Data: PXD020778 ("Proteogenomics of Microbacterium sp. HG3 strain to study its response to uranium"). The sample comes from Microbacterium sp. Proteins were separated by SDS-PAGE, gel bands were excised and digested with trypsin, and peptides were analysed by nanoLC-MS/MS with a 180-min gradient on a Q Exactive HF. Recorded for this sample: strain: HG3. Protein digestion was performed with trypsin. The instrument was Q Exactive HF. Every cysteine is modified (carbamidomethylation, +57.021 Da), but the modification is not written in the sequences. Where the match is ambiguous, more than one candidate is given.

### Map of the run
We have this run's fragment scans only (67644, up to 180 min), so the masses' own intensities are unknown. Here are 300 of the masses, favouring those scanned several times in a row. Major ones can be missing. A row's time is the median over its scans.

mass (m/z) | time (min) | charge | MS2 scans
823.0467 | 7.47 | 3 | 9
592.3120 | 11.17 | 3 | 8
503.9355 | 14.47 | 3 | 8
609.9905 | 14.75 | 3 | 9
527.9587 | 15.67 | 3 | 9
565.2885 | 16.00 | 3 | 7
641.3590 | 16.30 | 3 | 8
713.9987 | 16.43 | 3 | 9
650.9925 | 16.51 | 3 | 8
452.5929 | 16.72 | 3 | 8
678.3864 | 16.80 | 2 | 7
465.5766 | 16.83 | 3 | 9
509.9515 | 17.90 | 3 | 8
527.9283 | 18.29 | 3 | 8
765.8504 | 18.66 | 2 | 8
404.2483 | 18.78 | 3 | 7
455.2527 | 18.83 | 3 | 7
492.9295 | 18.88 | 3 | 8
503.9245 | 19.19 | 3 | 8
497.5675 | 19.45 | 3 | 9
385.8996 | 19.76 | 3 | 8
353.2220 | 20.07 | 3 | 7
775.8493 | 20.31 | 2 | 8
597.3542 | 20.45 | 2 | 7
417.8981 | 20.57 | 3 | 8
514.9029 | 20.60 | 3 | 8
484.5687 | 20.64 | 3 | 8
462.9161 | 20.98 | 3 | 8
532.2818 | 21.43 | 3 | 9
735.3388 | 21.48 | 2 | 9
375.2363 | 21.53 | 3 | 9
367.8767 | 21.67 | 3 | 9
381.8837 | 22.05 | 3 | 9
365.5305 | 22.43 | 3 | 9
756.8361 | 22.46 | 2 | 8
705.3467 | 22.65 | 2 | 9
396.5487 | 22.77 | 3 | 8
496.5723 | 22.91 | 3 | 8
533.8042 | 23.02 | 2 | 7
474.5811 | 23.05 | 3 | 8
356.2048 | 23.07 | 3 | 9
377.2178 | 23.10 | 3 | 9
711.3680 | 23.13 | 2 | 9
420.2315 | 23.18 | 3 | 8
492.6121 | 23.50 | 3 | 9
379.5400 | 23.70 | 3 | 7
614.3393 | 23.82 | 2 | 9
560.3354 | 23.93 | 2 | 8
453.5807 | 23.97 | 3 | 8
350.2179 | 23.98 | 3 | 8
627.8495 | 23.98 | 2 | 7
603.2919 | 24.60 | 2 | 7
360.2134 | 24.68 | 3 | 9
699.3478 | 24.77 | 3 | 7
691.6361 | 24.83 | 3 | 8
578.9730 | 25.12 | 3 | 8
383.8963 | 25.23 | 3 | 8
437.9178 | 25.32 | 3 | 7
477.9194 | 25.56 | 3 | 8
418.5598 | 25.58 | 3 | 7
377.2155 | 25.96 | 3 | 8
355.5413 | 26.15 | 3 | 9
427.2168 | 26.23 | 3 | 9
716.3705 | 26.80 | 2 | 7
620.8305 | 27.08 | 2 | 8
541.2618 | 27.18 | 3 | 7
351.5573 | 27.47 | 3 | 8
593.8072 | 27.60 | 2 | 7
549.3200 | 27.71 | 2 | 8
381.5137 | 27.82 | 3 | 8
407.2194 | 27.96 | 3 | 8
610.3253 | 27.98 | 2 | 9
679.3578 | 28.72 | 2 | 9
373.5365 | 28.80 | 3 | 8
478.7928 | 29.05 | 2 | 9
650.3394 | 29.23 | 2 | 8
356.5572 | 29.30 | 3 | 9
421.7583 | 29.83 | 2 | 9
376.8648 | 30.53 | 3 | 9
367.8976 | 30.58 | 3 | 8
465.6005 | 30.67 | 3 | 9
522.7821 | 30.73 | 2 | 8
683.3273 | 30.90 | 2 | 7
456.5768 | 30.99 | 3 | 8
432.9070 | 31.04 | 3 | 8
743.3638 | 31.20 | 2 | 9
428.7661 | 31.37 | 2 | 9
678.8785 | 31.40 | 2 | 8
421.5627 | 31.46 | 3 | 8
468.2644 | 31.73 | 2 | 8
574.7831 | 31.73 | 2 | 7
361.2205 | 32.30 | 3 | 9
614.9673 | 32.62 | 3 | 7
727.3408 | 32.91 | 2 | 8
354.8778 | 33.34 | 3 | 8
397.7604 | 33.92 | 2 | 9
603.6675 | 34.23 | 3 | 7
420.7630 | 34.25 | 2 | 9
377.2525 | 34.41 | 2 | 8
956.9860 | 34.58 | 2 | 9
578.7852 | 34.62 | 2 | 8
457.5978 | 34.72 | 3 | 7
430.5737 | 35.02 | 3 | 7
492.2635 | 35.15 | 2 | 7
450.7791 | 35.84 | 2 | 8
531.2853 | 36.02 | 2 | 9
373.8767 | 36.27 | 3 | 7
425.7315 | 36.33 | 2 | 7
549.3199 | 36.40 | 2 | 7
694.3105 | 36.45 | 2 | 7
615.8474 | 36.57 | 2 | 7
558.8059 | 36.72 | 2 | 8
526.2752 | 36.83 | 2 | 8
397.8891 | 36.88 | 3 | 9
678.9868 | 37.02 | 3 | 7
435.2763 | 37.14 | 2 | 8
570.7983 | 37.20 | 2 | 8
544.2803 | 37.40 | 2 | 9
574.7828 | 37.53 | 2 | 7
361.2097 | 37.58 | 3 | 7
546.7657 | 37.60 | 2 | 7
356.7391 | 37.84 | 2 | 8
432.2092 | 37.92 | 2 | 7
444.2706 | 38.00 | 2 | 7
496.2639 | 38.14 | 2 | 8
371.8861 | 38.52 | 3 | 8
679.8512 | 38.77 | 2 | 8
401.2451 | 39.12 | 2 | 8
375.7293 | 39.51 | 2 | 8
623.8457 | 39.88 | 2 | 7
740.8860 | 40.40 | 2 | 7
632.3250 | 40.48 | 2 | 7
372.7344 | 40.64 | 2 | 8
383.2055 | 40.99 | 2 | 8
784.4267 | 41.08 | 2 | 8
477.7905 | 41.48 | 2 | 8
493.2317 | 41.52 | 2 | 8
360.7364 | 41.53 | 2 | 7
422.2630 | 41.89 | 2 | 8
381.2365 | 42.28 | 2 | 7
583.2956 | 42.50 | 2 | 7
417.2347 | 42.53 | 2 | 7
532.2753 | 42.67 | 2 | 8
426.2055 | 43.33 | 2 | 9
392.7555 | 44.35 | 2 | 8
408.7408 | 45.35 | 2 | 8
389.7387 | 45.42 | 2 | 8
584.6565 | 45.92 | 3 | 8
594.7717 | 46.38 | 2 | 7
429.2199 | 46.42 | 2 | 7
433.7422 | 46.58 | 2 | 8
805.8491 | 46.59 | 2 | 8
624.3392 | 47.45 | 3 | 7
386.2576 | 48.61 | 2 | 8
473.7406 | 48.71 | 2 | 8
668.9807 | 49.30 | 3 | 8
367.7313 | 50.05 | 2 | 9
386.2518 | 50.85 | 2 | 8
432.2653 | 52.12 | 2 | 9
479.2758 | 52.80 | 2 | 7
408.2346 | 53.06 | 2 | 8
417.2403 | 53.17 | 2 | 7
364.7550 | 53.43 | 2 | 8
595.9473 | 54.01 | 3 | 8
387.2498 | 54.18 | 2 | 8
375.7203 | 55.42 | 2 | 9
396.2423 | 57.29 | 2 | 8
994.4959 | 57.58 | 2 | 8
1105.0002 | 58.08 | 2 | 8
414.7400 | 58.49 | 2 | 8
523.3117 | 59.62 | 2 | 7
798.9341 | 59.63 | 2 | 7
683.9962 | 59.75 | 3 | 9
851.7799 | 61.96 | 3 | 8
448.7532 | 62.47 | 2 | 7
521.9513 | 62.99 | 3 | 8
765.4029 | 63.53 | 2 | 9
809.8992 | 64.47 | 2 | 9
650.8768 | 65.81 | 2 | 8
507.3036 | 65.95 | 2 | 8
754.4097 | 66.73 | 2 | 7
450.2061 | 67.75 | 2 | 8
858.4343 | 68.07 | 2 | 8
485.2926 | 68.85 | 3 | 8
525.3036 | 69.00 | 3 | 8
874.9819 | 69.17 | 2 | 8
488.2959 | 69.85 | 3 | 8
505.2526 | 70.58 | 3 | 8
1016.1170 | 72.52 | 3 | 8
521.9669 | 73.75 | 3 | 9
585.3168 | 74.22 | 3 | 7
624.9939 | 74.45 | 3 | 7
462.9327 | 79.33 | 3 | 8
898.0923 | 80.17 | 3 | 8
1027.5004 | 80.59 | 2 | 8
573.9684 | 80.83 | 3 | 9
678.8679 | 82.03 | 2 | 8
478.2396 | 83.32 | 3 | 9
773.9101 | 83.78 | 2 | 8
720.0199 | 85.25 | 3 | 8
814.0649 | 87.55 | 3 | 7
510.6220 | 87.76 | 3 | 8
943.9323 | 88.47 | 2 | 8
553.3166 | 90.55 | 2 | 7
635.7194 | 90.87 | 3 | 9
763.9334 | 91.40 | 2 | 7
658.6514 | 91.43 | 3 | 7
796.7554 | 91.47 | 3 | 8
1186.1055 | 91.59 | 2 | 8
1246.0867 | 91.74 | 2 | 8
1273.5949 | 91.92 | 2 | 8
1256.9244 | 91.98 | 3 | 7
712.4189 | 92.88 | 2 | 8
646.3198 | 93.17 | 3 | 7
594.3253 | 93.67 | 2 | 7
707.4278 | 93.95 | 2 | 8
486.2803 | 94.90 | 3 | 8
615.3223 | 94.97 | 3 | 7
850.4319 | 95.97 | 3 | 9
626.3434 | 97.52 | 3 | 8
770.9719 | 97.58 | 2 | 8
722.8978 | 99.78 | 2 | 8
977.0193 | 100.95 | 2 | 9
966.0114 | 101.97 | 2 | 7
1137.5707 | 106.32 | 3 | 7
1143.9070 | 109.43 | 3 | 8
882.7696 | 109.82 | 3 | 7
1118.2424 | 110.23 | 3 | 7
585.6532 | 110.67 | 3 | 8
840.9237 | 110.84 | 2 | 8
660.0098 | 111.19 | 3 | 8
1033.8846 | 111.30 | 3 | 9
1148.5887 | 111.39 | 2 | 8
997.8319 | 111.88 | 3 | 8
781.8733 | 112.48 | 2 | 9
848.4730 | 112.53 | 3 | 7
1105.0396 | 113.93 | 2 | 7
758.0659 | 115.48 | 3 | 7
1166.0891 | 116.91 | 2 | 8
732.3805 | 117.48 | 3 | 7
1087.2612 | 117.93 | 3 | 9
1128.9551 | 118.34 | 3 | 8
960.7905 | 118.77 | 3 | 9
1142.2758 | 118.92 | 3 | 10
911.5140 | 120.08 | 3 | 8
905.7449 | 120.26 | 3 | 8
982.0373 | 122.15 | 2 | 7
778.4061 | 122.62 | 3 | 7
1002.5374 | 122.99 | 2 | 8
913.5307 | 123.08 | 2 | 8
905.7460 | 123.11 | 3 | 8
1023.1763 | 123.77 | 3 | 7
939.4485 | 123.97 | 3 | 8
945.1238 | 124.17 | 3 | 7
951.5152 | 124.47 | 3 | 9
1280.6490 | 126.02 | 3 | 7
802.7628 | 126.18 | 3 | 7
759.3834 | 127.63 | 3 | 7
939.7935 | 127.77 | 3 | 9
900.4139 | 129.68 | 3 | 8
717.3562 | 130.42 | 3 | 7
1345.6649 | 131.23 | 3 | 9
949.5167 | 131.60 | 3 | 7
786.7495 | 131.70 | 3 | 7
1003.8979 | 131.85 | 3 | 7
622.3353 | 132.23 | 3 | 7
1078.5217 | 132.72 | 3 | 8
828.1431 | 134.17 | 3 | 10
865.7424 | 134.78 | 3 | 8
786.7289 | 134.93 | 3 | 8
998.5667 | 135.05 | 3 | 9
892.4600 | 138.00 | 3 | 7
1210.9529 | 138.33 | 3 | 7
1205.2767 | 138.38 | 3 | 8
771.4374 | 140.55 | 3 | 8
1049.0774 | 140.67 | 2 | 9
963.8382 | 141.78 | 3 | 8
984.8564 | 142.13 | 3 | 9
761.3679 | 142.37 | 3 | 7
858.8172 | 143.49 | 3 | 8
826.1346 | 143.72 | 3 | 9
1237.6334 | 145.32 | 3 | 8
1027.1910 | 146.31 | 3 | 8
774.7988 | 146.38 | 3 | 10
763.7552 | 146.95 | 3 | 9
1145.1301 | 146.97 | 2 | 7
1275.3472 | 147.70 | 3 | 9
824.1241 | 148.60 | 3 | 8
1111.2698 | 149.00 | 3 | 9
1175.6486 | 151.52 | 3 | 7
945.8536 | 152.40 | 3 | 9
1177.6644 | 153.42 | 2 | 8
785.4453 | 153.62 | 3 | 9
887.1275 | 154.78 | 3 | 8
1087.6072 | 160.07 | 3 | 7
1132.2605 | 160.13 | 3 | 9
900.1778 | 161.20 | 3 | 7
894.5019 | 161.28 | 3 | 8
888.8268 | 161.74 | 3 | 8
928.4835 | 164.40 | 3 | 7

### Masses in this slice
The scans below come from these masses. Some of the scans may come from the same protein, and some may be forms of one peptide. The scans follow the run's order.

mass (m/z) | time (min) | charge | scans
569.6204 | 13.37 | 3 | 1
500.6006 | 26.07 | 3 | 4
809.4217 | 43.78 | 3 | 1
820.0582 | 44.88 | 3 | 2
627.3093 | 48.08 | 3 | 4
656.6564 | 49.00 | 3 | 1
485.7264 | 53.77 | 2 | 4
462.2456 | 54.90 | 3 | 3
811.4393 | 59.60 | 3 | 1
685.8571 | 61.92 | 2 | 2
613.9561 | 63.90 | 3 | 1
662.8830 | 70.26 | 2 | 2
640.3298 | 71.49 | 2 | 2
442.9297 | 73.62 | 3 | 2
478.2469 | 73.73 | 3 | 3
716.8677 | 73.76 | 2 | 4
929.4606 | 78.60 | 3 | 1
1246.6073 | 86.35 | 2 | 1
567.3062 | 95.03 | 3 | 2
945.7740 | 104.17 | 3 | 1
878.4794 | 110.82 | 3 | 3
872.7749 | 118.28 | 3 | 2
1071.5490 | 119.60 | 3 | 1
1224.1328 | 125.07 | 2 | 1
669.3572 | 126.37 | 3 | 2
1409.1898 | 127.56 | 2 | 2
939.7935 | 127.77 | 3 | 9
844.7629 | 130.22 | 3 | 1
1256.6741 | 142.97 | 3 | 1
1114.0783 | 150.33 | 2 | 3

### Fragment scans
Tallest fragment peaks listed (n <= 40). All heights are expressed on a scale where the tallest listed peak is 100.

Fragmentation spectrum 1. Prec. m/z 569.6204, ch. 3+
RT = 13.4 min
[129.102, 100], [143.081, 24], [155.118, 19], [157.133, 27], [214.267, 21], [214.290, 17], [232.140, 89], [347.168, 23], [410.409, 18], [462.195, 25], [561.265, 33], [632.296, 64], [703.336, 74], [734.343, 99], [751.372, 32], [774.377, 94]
Rank 1: LREGYDKAAAAVDDGR
Probability: 0.99
Next best: none
Fragment annotation:
- 143.081: int(AA)
- 232.140: y2
- 347.168: y3
- 462.195: y4
- 561.265: y5
- 632.296: y6
- 703.336: y7
- 734.343: b6
- 774.377: y8

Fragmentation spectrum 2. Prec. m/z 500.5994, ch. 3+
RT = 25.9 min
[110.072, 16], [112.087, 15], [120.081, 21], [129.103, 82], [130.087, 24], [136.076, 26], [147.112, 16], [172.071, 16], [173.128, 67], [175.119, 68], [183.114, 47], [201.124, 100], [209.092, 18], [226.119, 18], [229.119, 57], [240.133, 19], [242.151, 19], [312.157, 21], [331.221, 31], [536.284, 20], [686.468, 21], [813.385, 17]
Rank 1: LDTVLQASPEDRR
Probability: 0.90
Next best: none
Fragment annotation:
- 112.087: R-NH3 immonium
- 175.119: y1
- 201.124: a2
- 229.119: b2
- 242.151: int(LQ)
- 312.157: b3-H2O
- 331.221: y2
- 536.284: y9++
- 813.385: y7-NH3

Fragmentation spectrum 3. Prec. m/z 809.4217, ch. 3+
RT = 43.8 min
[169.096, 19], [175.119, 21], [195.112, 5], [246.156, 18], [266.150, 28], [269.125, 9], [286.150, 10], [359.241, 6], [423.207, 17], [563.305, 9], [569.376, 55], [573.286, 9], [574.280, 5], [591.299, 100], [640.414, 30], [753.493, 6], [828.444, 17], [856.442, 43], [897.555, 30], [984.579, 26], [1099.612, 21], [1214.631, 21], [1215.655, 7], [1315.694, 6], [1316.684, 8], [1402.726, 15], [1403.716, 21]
Rank 1: ERHPAPPAPASTDDSSGLAPLIAR
Probability: 0.99
Next best: none
Fragment annotation:
- 169.096: int(PA)
- 175.119: y1
- 195.112: int(PP)
- 246.156: y2
- 266.150: int(PAP)
- 269.125: b2-NH3
- 286.150: b2
- 359.241: y3
- 423.207: b3
- 563.305: a5
- 569.376: y5
- 573.286: b5-H2O
- 591.299: b5
- 640.414: y6
- 753.493: y7
- 828.444: a8
- 856.442: b8
- 897.555: y9
- 984.579: y10
- 1099.612: y11
- 1214.631: y12
- 1315.694: y13
- 1402.726: y14

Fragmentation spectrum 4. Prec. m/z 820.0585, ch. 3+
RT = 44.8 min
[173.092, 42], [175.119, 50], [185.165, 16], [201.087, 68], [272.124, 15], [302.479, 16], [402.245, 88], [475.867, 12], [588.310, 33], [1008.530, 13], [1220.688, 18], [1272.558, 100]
Rank 1: AEAEADAERITDQAQRDADQVR
Probability: 0.90
Next best: none
Fragment annotation:
- 173.092: a2
- 175.119: y1
- 201.087: b2
- 272.124: b3
- 402.245: y3
- 588.310: y5
- 1272.558: b12

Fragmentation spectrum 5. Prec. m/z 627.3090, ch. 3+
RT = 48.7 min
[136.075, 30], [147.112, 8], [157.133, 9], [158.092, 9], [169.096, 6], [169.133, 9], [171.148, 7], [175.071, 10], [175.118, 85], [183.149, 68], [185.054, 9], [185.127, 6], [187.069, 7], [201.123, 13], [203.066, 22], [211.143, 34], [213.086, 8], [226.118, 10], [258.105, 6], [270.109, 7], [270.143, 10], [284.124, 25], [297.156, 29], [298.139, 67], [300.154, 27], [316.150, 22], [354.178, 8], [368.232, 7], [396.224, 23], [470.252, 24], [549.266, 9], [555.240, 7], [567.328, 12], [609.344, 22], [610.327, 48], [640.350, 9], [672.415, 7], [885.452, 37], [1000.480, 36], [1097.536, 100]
Rank 1: DSLADAPLPDGSTGIGHTR
Probability: 0.90
Next best: none
Fragment annotation:
- 157.133: int(LA-CO)
- 158.092: y1-NH3
- 169.096: int(AP)
- 175.071: a2
- 175.118: y1
- 183.149: int(PL-CO)
- 185.054: b2-H2O
- 185.127: int(LA)
- 187.069: int(AD)
- 201.123: int(SL)
- 203.066: b2
- 211.143: int(PL)
- 213.086: int(PD)
- 270.109: int(PDG)
- 284.124: int(DAP)
- 298.139: b3-H2O
- 300.154: int(LAD)
- 316.150: b3
- 470.252: y4
- 549.266: y11++
- 555.240: b6-H2O
- 640.350: y6
- 885.452: y9
- 1000.480: y10
- 1097.536: y11

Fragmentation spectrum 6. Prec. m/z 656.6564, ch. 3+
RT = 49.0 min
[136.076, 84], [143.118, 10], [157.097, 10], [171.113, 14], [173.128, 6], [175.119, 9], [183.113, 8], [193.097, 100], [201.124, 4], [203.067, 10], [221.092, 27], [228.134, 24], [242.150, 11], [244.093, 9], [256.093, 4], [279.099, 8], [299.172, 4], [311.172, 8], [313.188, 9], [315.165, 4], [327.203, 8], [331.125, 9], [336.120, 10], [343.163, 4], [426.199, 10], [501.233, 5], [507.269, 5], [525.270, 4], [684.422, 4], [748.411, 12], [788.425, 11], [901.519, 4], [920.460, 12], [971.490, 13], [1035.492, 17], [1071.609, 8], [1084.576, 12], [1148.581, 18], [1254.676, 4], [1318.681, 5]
Rank 1: GYDSAGVAVIDGDGALGM(ox)RK
Probability: 0.90
Next best: none
Fragment annotation:
- 136.076: Y immonium
- 143.118: int(VA-CO)
- 157.097: int(GV)
- 171.113: int(VA)
- 193.097: a2
- 203.067: int(DS)
- 221.092: b2
- 228.134: int(AGV)
- 242.150: int(GAL)
- 244.093: int(DGA)
- 279.099: int(YD)
- 299.172: int(AGVA)
- 315.165: int(SAGV)
- 327.203: int(GVAV)
- 331.125: int(DSAG)
- 336.120: b3
- 507.269: y4
- 748.411: y7
- 920.460: y9
- 971.490: y10-CH4SO
- 1035.492: y10
- 1084.576: y11-CH4SO
- 1148.581: y11
- 1254.676: y13-CH4SO
- 1318.681: y13

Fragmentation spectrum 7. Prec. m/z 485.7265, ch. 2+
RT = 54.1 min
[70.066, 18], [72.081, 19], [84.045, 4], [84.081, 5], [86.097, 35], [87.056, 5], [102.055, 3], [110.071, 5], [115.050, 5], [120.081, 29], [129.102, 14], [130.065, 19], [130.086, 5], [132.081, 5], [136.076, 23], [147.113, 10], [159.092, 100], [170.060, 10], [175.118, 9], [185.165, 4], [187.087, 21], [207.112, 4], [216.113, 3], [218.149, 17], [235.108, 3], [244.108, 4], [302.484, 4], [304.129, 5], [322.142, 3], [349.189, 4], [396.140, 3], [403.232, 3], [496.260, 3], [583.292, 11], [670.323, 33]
Rank 1: GGWSSFMAK
Probability: 0.99
Next best: none
Fragment annotation:
- 84.081: K-NH3 immonium
- 87.056: a2
- 115.050: b2
- 120.081: F immonium
- 129.102: y1-H2O
- 130.086: y1-NH3
- 147.113: y1
- 159.092: W immonium
- 207.112: int(SF-CO)
- 216.113: int(GW-CO)
- 218.149: y2
- 235.108: int(SF)
- 244.108: int(GW)
- 304.129: int(SSF-H2O)
- 322.142: int(SSF)
- 349.189: y3
- 496.260: y4
- 583.292: y5
- 670.323: y6

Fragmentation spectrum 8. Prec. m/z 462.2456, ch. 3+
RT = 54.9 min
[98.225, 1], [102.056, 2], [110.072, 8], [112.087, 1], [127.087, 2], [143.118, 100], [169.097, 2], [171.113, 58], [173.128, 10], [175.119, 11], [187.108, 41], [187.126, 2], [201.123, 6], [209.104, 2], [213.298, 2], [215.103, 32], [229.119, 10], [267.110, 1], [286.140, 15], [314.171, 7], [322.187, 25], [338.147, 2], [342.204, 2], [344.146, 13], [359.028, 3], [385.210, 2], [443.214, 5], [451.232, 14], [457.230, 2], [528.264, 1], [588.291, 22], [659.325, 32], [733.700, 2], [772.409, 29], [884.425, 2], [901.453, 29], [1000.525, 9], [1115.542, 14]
Rank 1: VAVDVELAHEFR
Probability: 0.99
Next best: none
Fragment annotation:
- 102.056: E immonium
- 110.072: H immonium
- 112.087: R-NH3 immonium
- 143.118: a2
- 171.113: b2
- 175.119: y1
- 187.108: int(VD-CO)
- 201.123: int(VE-CO)
- 209.104: int(AH)
- 215.103: int(VD)
- 229.119: int(VE)
- 267.110: int(HE)
- 286.140: y4-NH3++
- 314.171: int(VDV)
- 322.187: y2
- 338.147: int(AHE)
- 342.204: int(VEL)
- 344.146: int(DVE)
- 385.210: b4
- 443.214: int(VDVE)
- 451.232: y3
- 457.230: int(DVEL)
- 588.291: y4
- 659.325: y5
- 772.409: y6
- 884.425: y7-NH3
- 901.453: y7
- 1000.525: y8
- 1115.542: y9

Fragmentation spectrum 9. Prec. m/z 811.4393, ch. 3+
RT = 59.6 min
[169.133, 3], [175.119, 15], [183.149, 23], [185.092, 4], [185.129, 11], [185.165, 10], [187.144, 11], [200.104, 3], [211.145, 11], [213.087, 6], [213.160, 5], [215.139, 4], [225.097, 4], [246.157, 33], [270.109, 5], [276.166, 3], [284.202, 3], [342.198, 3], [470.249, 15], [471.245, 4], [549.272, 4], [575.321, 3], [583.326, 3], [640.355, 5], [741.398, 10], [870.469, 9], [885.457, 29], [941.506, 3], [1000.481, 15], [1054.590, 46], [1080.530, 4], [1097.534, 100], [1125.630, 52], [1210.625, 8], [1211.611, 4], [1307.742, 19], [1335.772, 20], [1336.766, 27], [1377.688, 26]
Against scan 5, this peptide measures about 552.39 Da heavier. Shared peaks include that scan's y1, y4, y6, y9, y10, y11 and y11++.
Rank 1: LAVLRDSLADAPLPDGSTGIGHTR
Probability: 0.90
Next best: none
Fragment annotation:
- 175.119: y1
- 183.149: int(PL-CO)
- 185.092: int(PD-CO)
- 185.129: b2
- 185.165: int(VL-CO)
- 211.145: int(PL)
- 213.087: int(PD)
- 213.160: int(VL)
- 270.109: int(PDG)
- 276.166: y2
- 284.202: b3
- 470.249: y4
- 549.272: y11++
- 583.326: y5
- 640.355: y6
- 741.398: y7
- 885.457: y9
- 1000.481: y10
- 1054.590: b10
- 1097.534: y11
- 1125.630: b11
- 1210.625: y12
- 1335.772: b13
- 1336.766: b13 M+1

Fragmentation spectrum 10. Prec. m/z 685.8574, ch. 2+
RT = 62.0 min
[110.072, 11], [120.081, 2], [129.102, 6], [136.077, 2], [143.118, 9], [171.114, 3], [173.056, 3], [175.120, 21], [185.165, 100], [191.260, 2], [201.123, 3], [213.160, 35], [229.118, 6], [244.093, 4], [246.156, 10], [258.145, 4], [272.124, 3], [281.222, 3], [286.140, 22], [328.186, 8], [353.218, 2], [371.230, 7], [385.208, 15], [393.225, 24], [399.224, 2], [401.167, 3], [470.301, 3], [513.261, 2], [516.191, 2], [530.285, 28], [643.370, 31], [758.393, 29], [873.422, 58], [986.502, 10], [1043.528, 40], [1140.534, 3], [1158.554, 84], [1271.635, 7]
Rank 1: VLDGIDDIHFAR
Probability: 0.99
Next best: none
Fragment annotation:
- 110.072: H immonium
- 120.081: F immonium
- 143.118: int(GI-CO)
- 171.114: int(GI)
- 173.056: int(DG)
- 175.120: y1
- 185.165: a2
- 201.123: int(LD-CO)
- 213.160: b2
- 229.118: int(LD)
- 246.156: y2
- 286.140: int(LDG)
- 328.186: b3
- 385.208: b4
- 393.225: y3
- 399.224: int(LDGI)
- 401.167: int(DGID)
- 513.261: y4-NH3
- 530.285: y4
- 643.370: y5
- 758.393: y6
- 873.422: y7
- 986.502: y8
- 1043.528: y9
- 1140.534: y10-H2O
- 1158.554: y10
- 1271.635: y11

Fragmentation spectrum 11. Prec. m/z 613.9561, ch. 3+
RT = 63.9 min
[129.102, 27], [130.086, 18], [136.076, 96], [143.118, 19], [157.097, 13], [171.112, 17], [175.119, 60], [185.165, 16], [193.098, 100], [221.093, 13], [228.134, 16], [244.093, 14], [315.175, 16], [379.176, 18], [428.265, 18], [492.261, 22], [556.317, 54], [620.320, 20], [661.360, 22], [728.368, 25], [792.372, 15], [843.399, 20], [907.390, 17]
Against scan 6, this peptide measures about 128.10 Da lighter. Recurring here: that scan's b2. Shifted by that mass: scan 6's y4 to 379.176 (y3 here), y7 to 620.320 (y6 here), y9 to 792.372 (y8 here), y10 to 907.390 (y9 here).
Rank 1: GYDSAGVAVIDGDGALGM(ox)R
Probability: 0.90
Next best: none
Fragment annotation:
- 129.102: int(GV-CO)
- 136.076: Y immonium
- 143.118: int(VA-CO)
- 157.097: int(GV)
- 171.112: int(VA)
- 175.119: y1
- 193.098: a2
- 221.093: b2
- 228.134: int(AGV)
- 244.093: int(DGA)
- 379.176: y3
- 428.265: y4-CH4SO
- 492.261: y4
- 620.320: y6
- 728.368: y8-CH4SO
- 792.372: y8
- 843.399: y9-CH4SO
- 907.390: y9

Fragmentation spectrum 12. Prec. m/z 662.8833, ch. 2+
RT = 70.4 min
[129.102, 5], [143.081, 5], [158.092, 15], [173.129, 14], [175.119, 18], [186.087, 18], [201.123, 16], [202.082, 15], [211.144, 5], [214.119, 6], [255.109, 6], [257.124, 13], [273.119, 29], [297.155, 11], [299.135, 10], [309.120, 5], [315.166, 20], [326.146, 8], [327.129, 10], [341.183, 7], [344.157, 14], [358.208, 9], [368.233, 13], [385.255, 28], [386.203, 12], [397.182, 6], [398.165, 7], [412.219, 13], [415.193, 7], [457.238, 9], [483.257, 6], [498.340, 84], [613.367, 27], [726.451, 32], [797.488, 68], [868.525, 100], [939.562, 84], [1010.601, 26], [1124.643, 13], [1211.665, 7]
Rank 1: LSNAAAALDLPLR
Probability: 0.99
Next best: none
Fragment annotation:
- 143.081: int(AA)
- 158.092: y1-NH3
- 173.129: a2
- 175.119: y1
- 186.087: int(NA)
- 201.123: b2
- 202.082: int(SN)
- 211.144: int(LP)
- 214.119: int(AAA)
- 255.109: int(SNA-H2O)
- 257.124: int(NAA)
- 273.119: int(SNA)
- 297.155: b3-H2O
- 315.166: b3
- 344.157: int(SNAA)
- 358.208: a4
- 368.233: y3-NH3
- 385.255: y3
- 386.203: b4
- 457.238: b5
- 498.340: y4
- 613.367: y5
- 726.451: y6
- 797.488: y7
- 868.525: y8
- 939.562: y9
- 1010.601: y10
- 1124.643: y11
- 1211.665: y12

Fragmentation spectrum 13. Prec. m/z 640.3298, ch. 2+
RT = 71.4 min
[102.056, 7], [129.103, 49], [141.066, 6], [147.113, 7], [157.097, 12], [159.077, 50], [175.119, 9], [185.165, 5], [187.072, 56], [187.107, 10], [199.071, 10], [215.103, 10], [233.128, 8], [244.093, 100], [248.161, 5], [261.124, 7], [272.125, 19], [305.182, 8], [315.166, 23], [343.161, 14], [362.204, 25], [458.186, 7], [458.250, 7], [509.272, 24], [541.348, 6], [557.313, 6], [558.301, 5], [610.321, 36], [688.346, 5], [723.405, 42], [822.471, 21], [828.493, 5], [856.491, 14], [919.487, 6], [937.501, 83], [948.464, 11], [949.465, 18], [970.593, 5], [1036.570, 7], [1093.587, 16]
Rank 1: DAGVDVLTFGGTK
Probability: 0.99
Next best: none
Fragment annotation:
- 129.103: y1-H2O
- 147.113: y1
- 157.097: int(GV)
- 159.077: a2
- 187.072: b2
- 187.107: int(VD-CO)
- 215.103: int(VD)
- 244.093: b3
- 248.161: y2
- 272.125: int(GVD)
- 305.182: y3
- 315.166: a4
- 343.161: b4
- 362.204: y4
- 458.186: b5
- 509.272: y5
- 610.321: y6
- 723.405: y7
- 822.471: y8
- 919.487: y9-H2O
- 937.501: y9
- 1036.570: y10
- 1093.587: y11

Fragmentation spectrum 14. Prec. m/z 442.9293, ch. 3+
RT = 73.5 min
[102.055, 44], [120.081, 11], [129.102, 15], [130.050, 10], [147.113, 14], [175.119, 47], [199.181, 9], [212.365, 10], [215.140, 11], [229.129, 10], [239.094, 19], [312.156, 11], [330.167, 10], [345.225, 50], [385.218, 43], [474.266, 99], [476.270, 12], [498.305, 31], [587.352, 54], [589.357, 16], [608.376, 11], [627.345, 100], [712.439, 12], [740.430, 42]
Rank 1: RLDLELLEVAR
Probability: 0.99
Next best: none
Fragment annotation:
- 102.055: E immonium
- 175.119: y1
- 229.129: y2-NH3
- 345.225: y3
- 385.218: b3
- 474.266: y4
- 498.305: b4
- 587.352: y5
- 627.345: b5
- 712.439: a6
- 740.430: b6

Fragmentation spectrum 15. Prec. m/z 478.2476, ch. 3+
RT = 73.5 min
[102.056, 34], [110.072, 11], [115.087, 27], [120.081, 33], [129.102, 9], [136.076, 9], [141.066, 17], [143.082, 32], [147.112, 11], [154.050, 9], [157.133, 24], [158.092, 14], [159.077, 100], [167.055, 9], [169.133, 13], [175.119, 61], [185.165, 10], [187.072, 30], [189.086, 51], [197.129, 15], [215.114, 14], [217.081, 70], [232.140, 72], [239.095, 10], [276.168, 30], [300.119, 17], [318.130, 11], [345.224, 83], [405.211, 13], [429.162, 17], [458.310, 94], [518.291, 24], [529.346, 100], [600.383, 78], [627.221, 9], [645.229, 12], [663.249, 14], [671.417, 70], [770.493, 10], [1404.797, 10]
Rank 1: SETDTEVAAALLGR
Probability: 0.85
Next best: SETDTEVAAALIGR (confidence 0.10)
The I/L forms fit the peaks equally well.
Fragment annotation under the best match:
- 102.056: E immonium
- 115.087: int(AA-CO)
- 143.082: int(AA)
- 158.092: y1-NH3
- 175.119: y1
- 189.086: a2
- 215.114: y2-NH3
- 217.081: b2
- 232.140: y2
- 300.119: b3-H2O
- 318.130: b3
- 345.224: y3
- 458.310: y4
- 529.346: y5
- 600.383: y6
- 645.229: b6-H2O
- 663.249: b6
- 671.417: y7
- 770.493: y8

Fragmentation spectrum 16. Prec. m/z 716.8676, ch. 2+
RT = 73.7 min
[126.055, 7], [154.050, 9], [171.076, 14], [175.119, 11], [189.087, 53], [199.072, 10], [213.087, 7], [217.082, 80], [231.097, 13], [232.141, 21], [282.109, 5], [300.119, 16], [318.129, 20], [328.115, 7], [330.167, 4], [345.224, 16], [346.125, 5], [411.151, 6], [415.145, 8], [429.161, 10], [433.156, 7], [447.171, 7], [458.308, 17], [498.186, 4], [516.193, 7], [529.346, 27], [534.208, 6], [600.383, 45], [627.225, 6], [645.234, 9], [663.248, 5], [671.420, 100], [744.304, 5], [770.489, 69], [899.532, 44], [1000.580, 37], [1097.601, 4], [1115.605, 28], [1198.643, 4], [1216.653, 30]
The same neutral mass as scan 15, in a different charge state and at about the same time. The peaks in common include that scan's y1, y2, y3, y4, y5, y6, y7 and y8.
Rank 1: SETDTEVAAALLGR
Probability: 0.85
Next best: SETDTEVAAALIGR (confidence 0.10)
The I/L forms fit the peaks equally well.
Fragment annotation under the best match:
- 175.119: y1
- 189.087: a2
- 199.072: b2-H2O
- 213.087: int(ET-H2O)
- 217.082: b2
- 231.097: int(ET)
- 232.141: y2
- 300.119: b3-H2O
- 318.129: b3
- 328.115: int(ETD-H2O)
- 330.167: int(TEV)
- 345.224: y3
- 346.125: int(ETD)
- 415.145: b4-H2O
- 433.156: b4
- 447.171: int(ETDT)
- 458.308: y4
- 516.193: b5-H2O
- 529.346: y5
- 534.208: b5
- 600.383: y6
- 645.234: b6-H2O
- 663.248: b6
- 671.420: y7
- 744.304: b7-H2O
- 770.489: y8
- 899.532: y9
- 1000.580: y10
- 1097.601: y11-H2O
- 1115.605: y11
- 1198.643: y12-H2O
- 1216.653: y12

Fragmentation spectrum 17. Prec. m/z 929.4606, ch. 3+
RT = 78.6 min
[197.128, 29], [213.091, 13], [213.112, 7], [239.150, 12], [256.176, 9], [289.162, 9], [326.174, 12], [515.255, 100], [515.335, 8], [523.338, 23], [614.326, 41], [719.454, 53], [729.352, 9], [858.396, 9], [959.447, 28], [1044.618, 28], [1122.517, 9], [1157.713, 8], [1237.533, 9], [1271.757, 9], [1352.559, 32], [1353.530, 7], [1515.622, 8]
Rank 1: VRPGIPVPVELNYDDYTEDVPENR
Probability: 0.99
Next best: none
Fragment annotation:
- 197.128: int(PV)
- 239.150: b2-NH3
- 256.176: b2
- 289.162: y2
- 326.174: int(PVE)
- 515.255: y4
- 523.338: b5
- 614.326: y5
- 719.454: b7
- 729.352: y6
- 858.396: y7
- 959.447: y8
- 1044.618: b10
- 1122.517: y9
- 1157.713: b11
- 1237.533: y10
- 1271.757: b12
- 1352.559: y11
- 1515.622: y12

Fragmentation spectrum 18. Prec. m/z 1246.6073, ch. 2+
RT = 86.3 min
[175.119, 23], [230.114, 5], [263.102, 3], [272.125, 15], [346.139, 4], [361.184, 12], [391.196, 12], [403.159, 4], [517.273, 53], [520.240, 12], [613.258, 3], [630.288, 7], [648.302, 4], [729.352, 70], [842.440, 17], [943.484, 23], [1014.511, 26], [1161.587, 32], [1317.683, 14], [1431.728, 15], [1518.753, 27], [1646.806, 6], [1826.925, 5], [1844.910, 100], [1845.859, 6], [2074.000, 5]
Rank 1: GVDFTQPTQSNGVFATLPDGVADR
Probability: 0.99
Next best: none
Fragment annotation:
- 175.119: y1
- 230.114: int(TQ)
- 263.102: int(DF)
- 272.125: b3
- 361.184: y3
- 517.273: y5
- 520.240: b5
- 630.288: b6-H2O
- 648.302: b6
- 729.352: y7
- 842.440: y8
- 943.484: y9
- 1014.511: y10
- 1161.587: y11
- 1317.683: y13
- 1431.728: y14
- 1518.753: y15
- 1646.806: y16
- 1826.925: y18-H2O
- 1844.910: y18
- 2074.000: y20

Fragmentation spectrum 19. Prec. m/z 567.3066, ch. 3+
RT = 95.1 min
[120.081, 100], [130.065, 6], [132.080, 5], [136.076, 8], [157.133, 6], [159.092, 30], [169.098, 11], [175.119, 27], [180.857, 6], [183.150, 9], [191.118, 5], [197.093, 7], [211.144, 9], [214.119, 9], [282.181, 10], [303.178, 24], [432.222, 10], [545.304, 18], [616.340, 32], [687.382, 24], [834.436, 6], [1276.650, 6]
Rank 1: VNPLALEEFAALEQR
Probability: 0.99
Next best: none
Fragment annotation:
- 120.081: F immonium
- 175.119: y1
- 183.150: int(PL-CO)
- 197.093: b2-NH3
- 211.144: int(PL)
- 214.119: b2
- 282.181: int(PLA)
- 303.178: y2
- 432.222: y3
- 545.304: y4
- 616.340: y5
- 687.382: y6
- 834.436: y7
- 1276.650: y11

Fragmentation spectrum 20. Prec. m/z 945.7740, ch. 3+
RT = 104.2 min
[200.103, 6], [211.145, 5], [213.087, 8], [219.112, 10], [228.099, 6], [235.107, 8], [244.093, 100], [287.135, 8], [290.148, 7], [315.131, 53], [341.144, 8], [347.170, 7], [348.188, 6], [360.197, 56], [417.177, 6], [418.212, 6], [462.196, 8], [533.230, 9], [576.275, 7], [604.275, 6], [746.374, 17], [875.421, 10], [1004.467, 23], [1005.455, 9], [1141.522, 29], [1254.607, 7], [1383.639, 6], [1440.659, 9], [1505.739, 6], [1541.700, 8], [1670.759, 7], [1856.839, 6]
Rank 1: DAGAFAAYLVDAETGELHEEGLTDGQR
Probability: 0.99
Next best: none
Fragment annotation:
- 200.103: int(AGA)
- 219.112: int(AF)
- 235.107: int(AY)
- 244.093: b3
- 287.135: a4
- 290.148: int(AFA)
- 315.131: b4
- 347.170: int(AGAF)
- 360.197: y3
- 462.196: b5
- 533.230: b6
- 576.275: y5
- 604.275: b7
- 746.374: y7
- 875.421: y8
- 1004.467: y9
- 1141.522: y10
- 1254.607: y11
- 1383.639: y12
- 1440.659: y13
- 1541.700: y14
- 1670.759: y15
- 1856.839: y17

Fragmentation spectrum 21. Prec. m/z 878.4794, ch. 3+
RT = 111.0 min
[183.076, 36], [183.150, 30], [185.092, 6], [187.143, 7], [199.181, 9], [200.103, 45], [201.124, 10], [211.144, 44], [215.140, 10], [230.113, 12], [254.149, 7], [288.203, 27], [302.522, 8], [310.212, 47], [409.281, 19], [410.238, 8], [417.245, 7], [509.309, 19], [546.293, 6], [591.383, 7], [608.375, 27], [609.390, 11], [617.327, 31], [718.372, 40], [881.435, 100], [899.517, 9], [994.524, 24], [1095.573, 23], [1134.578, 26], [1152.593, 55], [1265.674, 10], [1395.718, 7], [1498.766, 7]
Rank 1: AQPLVVSITQTTELGTLYTAEEIR
Probability: 0.90
Next best: none
Fragment annotation:
- 183.076: b2-NH3
- 183.150: int(PL-CO)
- 187.143: int(IT-CO)
- 200.103: b2
- 201.124: int(SI)
- 211.144: int(PL)
- 215.140: int(IT)
- 230.113: int(TQ)
- 288.203: y2
- 310.212: int(PLV)
- 409.281: int(PLVV)
- 410.238: b4
- 417.245: y3
- 509.309: b5
- 546.293: y4
- 608.375: b6
- 617.327: y5
- 718.372: y6
- 881.435: y7
- 994.524: y8
- 1095.573: y9
- 1134.578: y10-H2O
- 1152.593: y10
- 1265.674: y11

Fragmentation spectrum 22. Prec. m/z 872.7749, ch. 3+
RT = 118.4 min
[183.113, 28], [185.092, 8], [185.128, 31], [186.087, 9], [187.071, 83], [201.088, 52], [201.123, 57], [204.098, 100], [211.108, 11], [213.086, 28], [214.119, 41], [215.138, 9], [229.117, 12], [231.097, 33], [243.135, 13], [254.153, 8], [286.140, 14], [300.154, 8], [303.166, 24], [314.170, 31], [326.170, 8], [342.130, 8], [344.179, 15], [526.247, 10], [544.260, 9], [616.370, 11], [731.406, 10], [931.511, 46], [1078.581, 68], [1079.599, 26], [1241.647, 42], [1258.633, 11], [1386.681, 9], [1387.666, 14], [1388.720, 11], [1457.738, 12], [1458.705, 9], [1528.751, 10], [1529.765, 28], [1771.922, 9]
Rank 1: ISSGSVEDIDRVQAALETELAEVNA
Probability: 0.90
Next best: none
Fragment annotation:
- 183.113: b2-H2O
- 186.087: y2-H2O
- 187.071: y2-NH3
- 201.123: b2
- 204.098: y2
- 286.140: y3-NH3
- 300.154: int(AEV)
- 303.166: y3
- 314.170: int(ALE)
- 326.170: int(LET-H2O)
- 344.179: int(LET)
- 1258.633: b12
- 1386.681: b13
- 1528.751: b15

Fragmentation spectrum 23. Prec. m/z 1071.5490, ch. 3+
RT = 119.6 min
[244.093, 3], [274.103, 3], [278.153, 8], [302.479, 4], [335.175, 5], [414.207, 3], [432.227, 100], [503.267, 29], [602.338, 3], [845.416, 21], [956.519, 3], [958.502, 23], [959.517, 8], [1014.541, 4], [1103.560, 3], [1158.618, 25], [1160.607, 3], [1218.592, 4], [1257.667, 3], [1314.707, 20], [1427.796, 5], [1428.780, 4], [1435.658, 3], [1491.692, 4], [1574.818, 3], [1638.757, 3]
Rank 1: VVVDGTQKEFDSEGFFLGVSLIDQVAPGMK
Probability: 0.99
Next best: none
Fragment annotation:
- 244.093: int(DQ)
- 274.103: int(DGT)
- 278.153: y2
- 335.175: y3
- 414.207: y8-H2O++
- 432.227: y4
- 503.267: y5
- 602.338: y6
- 845.416: y8
- 956.519: b9
- 958.502: y9
- 1103.560: b10
- 1158.618: y11
- 1218.592: b11
- 1257.667: y12
- 1314.707: y13
- 1427.796: y14
- 1491.692: b14
- 1638.757: b15

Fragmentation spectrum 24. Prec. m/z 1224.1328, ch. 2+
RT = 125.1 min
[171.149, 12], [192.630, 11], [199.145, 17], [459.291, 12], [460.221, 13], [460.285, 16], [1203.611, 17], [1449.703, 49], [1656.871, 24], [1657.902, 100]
Rank 1: VVMTGAMTPTEVMGALELGVDVVK
Probability: 0.60
Next best: none
Fragment annotation:
- 171.149: a2
- 199.145: b2
- 460.285: y4
- 1656.871: y16

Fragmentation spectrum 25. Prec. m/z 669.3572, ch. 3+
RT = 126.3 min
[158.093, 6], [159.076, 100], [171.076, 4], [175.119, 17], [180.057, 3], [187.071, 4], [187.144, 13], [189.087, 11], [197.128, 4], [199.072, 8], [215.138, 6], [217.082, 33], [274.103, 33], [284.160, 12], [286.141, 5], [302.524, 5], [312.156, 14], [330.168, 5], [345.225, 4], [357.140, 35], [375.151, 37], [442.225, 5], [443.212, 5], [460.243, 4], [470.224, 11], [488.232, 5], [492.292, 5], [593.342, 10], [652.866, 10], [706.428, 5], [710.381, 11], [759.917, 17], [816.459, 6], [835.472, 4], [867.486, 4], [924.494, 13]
Rank 1: SADTIVDALERELTFLGR
Probability: 0.99
Next best: none
Fragment annotation:
- 158.093: y1-NH3
- 159.076: b2
- 175.119: y1
- 187.071: int(AD)
- 187.144: int(TI-CO)
- 189.087: int(DT-CO)
- 197.128: int(TI-H2O)
- 199.072: int(DT-H2O)
- 215.138: int(TI)
- 217.082: int(DT)
- 274.103: b3
- 286.141: int(VDA)
- 312.156: int(DTI-H2O)
- 330.168: int(DTI)
- 345.225: y3
- 357.140: b4-H2O
- 375.151: b4
- 460.243: a5
- 470.224: b5-H2O
- 488.232: b5
- 492.292: y4
- 593.342: y5
- 652.866: y11++
- 706.428: y6
- 710.381: y12++
- 759.917: y13++
- 816.459: y14++
- 835.472: y7
- 924.494: y16++

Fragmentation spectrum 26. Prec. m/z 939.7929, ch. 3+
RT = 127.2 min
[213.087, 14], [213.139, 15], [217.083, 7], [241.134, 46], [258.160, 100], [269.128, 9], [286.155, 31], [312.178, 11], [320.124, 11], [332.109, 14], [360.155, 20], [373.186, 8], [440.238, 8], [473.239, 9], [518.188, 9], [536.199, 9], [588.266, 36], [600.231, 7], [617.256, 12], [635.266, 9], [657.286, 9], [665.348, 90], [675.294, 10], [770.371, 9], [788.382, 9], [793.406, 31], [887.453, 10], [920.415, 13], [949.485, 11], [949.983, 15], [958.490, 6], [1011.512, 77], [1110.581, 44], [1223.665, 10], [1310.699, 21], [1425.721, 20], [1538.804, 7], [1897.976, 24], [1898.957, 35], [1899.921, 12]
Rank 1: WVSEDFGVPDFLDSLVAFQPQQHR
Probability: 0.99
Next best: none
Fragment annotation:
- 213.087: int(PD)
- 217.083: int(SE)
- 258.160: a2
- 286.155: b2
- 312.178: y2
- 320.124: int(DFG)
- 332.109: int(SED)
- 360.155: int(PDF)
- 373.186: b3
- 440.238: y3
- 473.239: int(PDFL)
- 588.266: int(PDFLD)
- 617.256: b5
- 665.348: y5
- 675.294: int(PDFLDS)
- 793.406: y6
- 920.415: b8
- 949.485: y16++
- 949.983: y16++ M+1
- 1011.512: y8
- 1110.581: y9
- 1223.665: y10
- 1310.699: y11
- 1425.721: y12
- 1538.804: y13

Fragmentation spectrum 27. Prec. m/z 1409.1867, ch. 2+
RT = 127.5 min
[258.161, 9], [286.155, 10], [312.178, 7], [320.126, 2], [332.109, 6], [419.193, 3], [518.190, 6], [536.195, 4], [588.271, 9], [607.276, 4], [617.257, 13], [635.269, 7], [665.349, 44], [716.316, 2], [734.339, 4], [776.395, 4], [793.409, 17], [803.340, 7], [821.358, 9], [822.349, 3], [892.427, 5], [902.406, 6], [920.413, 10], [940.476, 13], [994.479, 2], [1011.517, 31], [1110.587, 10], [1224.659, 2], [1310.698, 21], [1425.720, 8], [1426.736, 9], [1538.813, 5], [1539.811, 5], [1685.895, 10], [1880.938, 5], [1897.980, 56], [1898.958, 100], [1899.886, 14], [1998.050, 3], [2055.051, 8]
The same neutral mass as scan 26, in a different charge state and at about the same time. The peaks in common include that scan's y2, y5, y6, y8, y9, y11, y12 and y13.
Rank 1: WVSEDFGVPDFLDSLVAFQPQQHR
Probability: 0.99
Next best: none
Fragment annotation:
- 258.161: a2
- 286.155: b2
- 312.178: y2
- 320.126: int(DFG)
- 332.109: int(SED)
- 419.193: int(DFGV)
- 588.271: int(PDFLD)
- 617.257: b5
- 665.349: y5
- 776.395: y6-NH3
- 793.409: y6
- 803.340: b7-H2O
- 821.358: b7
- 892.427: a8
- 902.406: b8-H2O
- 920.413: b8
- 940.476: y7
- 994.479: y8-NH3
- 1011.517: y8
- 1110.587: y9
- 1310.698: y11
- 1425.720: y12
- 1538.813: y13
- 1539.811: y13 M+1
- 1685.895: y14
- 1880.938: y16-NH3
- 1897.980: y16

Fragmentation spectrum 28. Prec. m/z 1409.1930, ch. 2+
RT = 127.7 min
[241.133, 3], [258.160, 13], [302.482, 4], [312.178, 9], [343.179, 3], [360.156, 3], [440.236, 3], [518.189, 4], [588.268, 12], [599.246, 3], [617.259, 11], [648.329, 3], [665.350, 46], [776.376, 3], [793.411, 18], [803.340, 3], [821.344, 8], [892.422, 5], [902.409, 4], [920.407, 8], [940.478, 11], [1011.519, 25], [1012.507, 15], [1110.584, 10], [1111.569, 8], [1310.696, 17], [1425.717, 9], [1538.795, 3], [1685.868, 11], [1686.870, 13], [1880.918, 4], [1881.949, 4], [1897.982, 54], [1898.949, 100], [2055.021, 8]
The same precursor as scan 27 and at about the same time. Shared peaks include that scan's y7, y8, y9, y11, y12, y13, y14 and y16.
Rank 1: WVSEDFGVPDFLDSLVAFQPQQHR
Probability: 0.99
Next best: none
Fragment annotation:
- 258.160: a2
- 312.178: y2
- 360.156: int(PDF)
- 440.236: y3
- 588.268: int(PDFLD)
- 599.246: b5-H2O
- 617.259: b5
- 648.329: y5-NH3
- 665.350: y5
- 776.376: y6-NH3
- 793.411: y6
- 803.340: b7-H2O
- 821.344: b7
- 892.422: a8
- 902.409: b8-H2O
- 920.407: b8
- 940.478: y7
- 1011.519: y8
- 1110.584: y9
- 1310.696: y11
- 1425.717: y12
- 1538.795: y13
- 1685.868: y14
- 1686.870: y14 M+1
- 1880.918: y16-NH3
- 1897.982: y16

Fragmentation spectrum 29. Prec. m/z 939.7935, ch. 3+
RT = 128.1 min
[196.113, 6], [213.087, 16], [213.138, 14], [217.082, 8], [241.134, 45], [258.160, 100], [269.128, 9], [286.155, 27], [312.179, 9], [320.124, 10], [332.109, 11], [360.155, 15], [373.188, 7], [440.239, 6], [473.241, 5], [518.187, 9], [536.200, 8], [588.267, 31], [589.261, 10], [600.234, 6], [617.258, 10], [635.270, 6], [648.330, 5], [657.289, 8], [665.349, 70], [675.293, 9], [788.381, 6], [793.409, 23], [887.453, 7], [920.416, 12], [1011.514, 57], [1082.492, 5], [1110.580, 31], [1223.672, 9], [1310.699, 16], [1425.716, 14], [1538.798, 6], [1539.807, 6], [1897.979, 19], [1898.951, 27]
The same neutral mass as scan 27, at another charge. Shared peaks include scan 27's y5, y6, y8, y9, y11, y12, y13 and y16.
Rank 1: WVSEDFGVPDFLDSLVAFQPQQHR
Probability: 0.99
Next best: none
Fragment annotation:
- 213.087: int(PD)
- 217.082: int(SE)
- 258.160: a2
- 286.155: b2
- 312.179: y2
- 320.124: int(DFG)
- 332.109: int(SED)
- 360.155: int(PDF)
- 373.188: b3
- 440.239: y3
- 473.241: int(PDFL)
- 588.267: int(PDFLD)
- 589.261: a5
- 617.258: b5
- 648.330: y5-NH3
- 665.349: y5
- 793.409: y6
- 920.416: b8
- 1011.514: y8
- 1110.580: y9
- 1223.672: y10
- 1310.699: y11
- 1425.716: y12
- 1538.798: y13
- 1539.807: y13 M+1
- 1897.979: y16

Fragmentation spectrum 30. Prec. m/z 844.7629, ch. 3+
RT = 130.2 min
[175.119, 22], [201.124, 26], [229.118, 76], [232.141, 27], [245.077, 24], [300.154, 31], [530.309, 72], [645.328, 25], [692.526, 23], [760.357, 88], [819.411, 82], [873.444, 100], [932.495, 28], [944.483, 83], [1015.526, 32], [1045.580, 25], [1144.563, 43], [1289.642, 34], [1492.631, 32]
Rank 1: ARPSPFYILDEVEAALDDANLGR
Probability: 0.99
Next best: none
Fragment annotation:
- 175.119: y1
- 201.124: int(LD-CO)
- 229.118: int(LD)
- 232.141: y2
- 245.077: int(DE)
- 300.154: int(VEA)
- 530.309: y5
- 645.328: y6
- 760.357: y7
- 819.411: b7
- 873.444: y8
- 932.495: b8
- 944.483: y9
- 1015.526: y10
- 1045.580: b9
- 1144.563: y11
- 1289.642: b11

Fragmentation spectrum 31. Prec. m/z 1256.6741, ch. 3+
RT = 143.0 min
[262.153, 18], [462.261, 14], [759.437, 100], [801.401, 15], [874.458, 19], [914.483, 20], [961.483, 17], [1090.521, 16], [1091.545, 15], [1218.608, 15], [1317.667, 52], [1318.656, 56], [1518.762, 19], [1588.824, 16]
Rank 1: ITSVEEIAALPLVGSDVTIGDVATVVQESDPVTSISR
Probability: 0.90
Next best: none
Fragment annotation:
- 262.153: y2
- 462.261: y4
- 759.437: y7
- 874.458: y8
- 914.483: b9
- 961.483: y9
- 1090.521: y10
- 1218.608: y11
- 1317.667: y12
- 1588.824: y15

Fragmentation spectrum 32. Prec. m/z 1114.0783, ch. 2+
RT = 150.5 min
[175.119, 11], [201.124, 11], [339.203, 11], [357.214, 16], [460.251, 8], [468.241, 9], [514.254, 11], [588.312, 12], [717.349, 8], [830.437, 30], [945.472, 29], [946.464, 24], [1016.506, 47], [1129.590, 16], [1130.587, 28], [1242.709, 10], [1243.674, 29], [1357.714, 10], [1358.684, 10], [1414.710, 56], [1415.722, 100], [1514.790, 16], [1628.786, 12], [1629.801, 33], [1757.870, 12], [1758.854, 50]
Rank 1: LSVGIEDVGDLIADLEQGLDR
Probability: 0.99
Next best: none
Fragment annotation:
- 175.119: y1
- 201.124: b2
- 339.203: b4-H2O
- 357.214: b4
- 460.251: y4
- 588.312: y5
- 717.349: y6
- 830.437: y7
- 945.472: y8
- 1016.506: y9
- 1129.590: y10
- 1357.714: y12
- 1414.710: y13
- 1628.786: y15
- 1757.870: y16

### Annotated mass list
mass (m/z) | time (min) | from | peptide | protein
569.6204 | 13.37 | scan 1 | LREGYDKAAAAVDDGR | -
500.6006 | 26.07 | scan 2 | LDTVLQASPEDRR | smc
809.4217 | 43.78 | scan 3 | ERHPAPPAPASTDDSSGLAPLIAR | -
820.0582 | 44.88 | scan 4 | AEAEADAERITDQAQRDADQVR | -
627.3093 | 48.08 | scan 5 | DSLADAPLPDGSTGIGHTR | glmS
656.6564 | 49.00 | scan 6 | GYDSAGVAVIDGDGALGM(ox)RK | glmS
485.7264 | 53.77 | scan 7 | GGWSSFMAK | glmS
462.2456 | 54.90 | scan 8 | VAVDVELAHEFR | glmS
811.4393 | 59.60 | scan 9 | LAVLRDSLADAPLPDGSTGIGHTR | glmS
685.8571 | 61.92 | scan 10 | VLDGIDDIHFAR | -
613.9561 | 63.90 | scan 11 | GYDSAGVAVIDGDGALGM(ox)R | glmS
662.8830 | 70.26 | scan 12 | LSNAAAALDLPLR | Low specificity L-threonine aldolase (A0AAD3ZZA6)
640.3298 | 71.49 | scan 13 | DAGVDVLTFGGTK | Low specificity L-threonine aldolase (A0AAD3ZZA6)
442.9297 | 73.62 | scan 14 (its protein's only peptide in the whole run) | RLDLELLEVAR | Dihydrofolate reductase family protein (A0AAJ5SHJ2) (rests on one peptide)
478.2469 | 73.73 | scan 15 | SETDTEVAAALLGR | glmS
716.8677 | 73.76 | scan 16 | SETDTEVAAALLGR | glmS
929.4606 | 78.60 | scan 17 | VRPGIPVPVELNYDDYTEDVPENR | -
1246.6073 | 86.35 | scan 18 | GVDFTQPTQSNGVFATLPDGVADR | a variant or close relative of Low specificity L-threonine aldolase (A0AAD3ZZA6)
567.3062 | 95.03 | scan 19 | VNPLALEEFAALEQR | smc
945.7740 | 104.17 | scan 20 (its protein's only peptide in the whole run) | DAGAFAAYLVDAETGELHEEGLTDGQR | DUF4032 domain-containing protein (A0AAJ5V9S2) (rests on one peptide)
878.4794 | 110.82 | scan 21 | AQPLVVSITQTTELGTLYTAEEIR | Low specificity L-threonine aldolase (A0AAD3ZZA6)
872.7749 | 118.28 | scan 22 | ISSGSVEDIDRVQAALETELAEVNA | -
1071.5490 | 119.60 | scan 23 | VVVDGTQKEFDSEGFFLGVSLIDQVAPGMK | -
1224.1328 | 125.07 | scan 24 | VVMTGAMTPTEVMGALELGVDVVK (uncertain) | -
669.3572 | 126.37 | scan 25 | SADTIVDALERELTFLGR | -
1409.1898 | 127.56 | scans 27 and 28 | WVSEDFGVPDFLDSLVAFQPQQHR | -
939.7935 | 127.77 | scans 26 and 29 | WVSEDFGVPDFLDSLVAFQPQQHR | -
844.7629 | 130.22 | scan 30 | ARPSPFYILDEVEAALDDANLGR | smc
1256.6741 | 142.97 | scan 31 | ITSVEEIAALPLVGSDVTIGDVATVVQESDPVTSISR | -
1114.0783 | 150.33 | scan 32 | LSVGIEDVGDLIADLEQGLDR | -

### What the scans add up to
- Scans 2, 19 and 30: 3 peptides of Chromosome segregation protein SMC (smc, A0ACD4B1L5, Microbacterium maritypicum). These scans cover residues 146-158, 982-996 and 1104-1126 of its 1182 residues.
- Scans 5, 6, 7, 8, 9, 11, 15 and 16: 7 peptides of Glutamine--fructose-6-phosphate transaminase (Isomerizing) (glmS, A0ACD4B807, Microbacterium maritypicum). These scans cover residues 28-47, 52-75, 124-137, 251-259 and 324-335 of its 615 residues.
- Scans 12, 13, 18 and 21: 4 peptides of Low specificity L-threonine aldolase (F6W70_02630, A0AAD3ZZA6, Microbacterium maritypicum) or of its close relatives.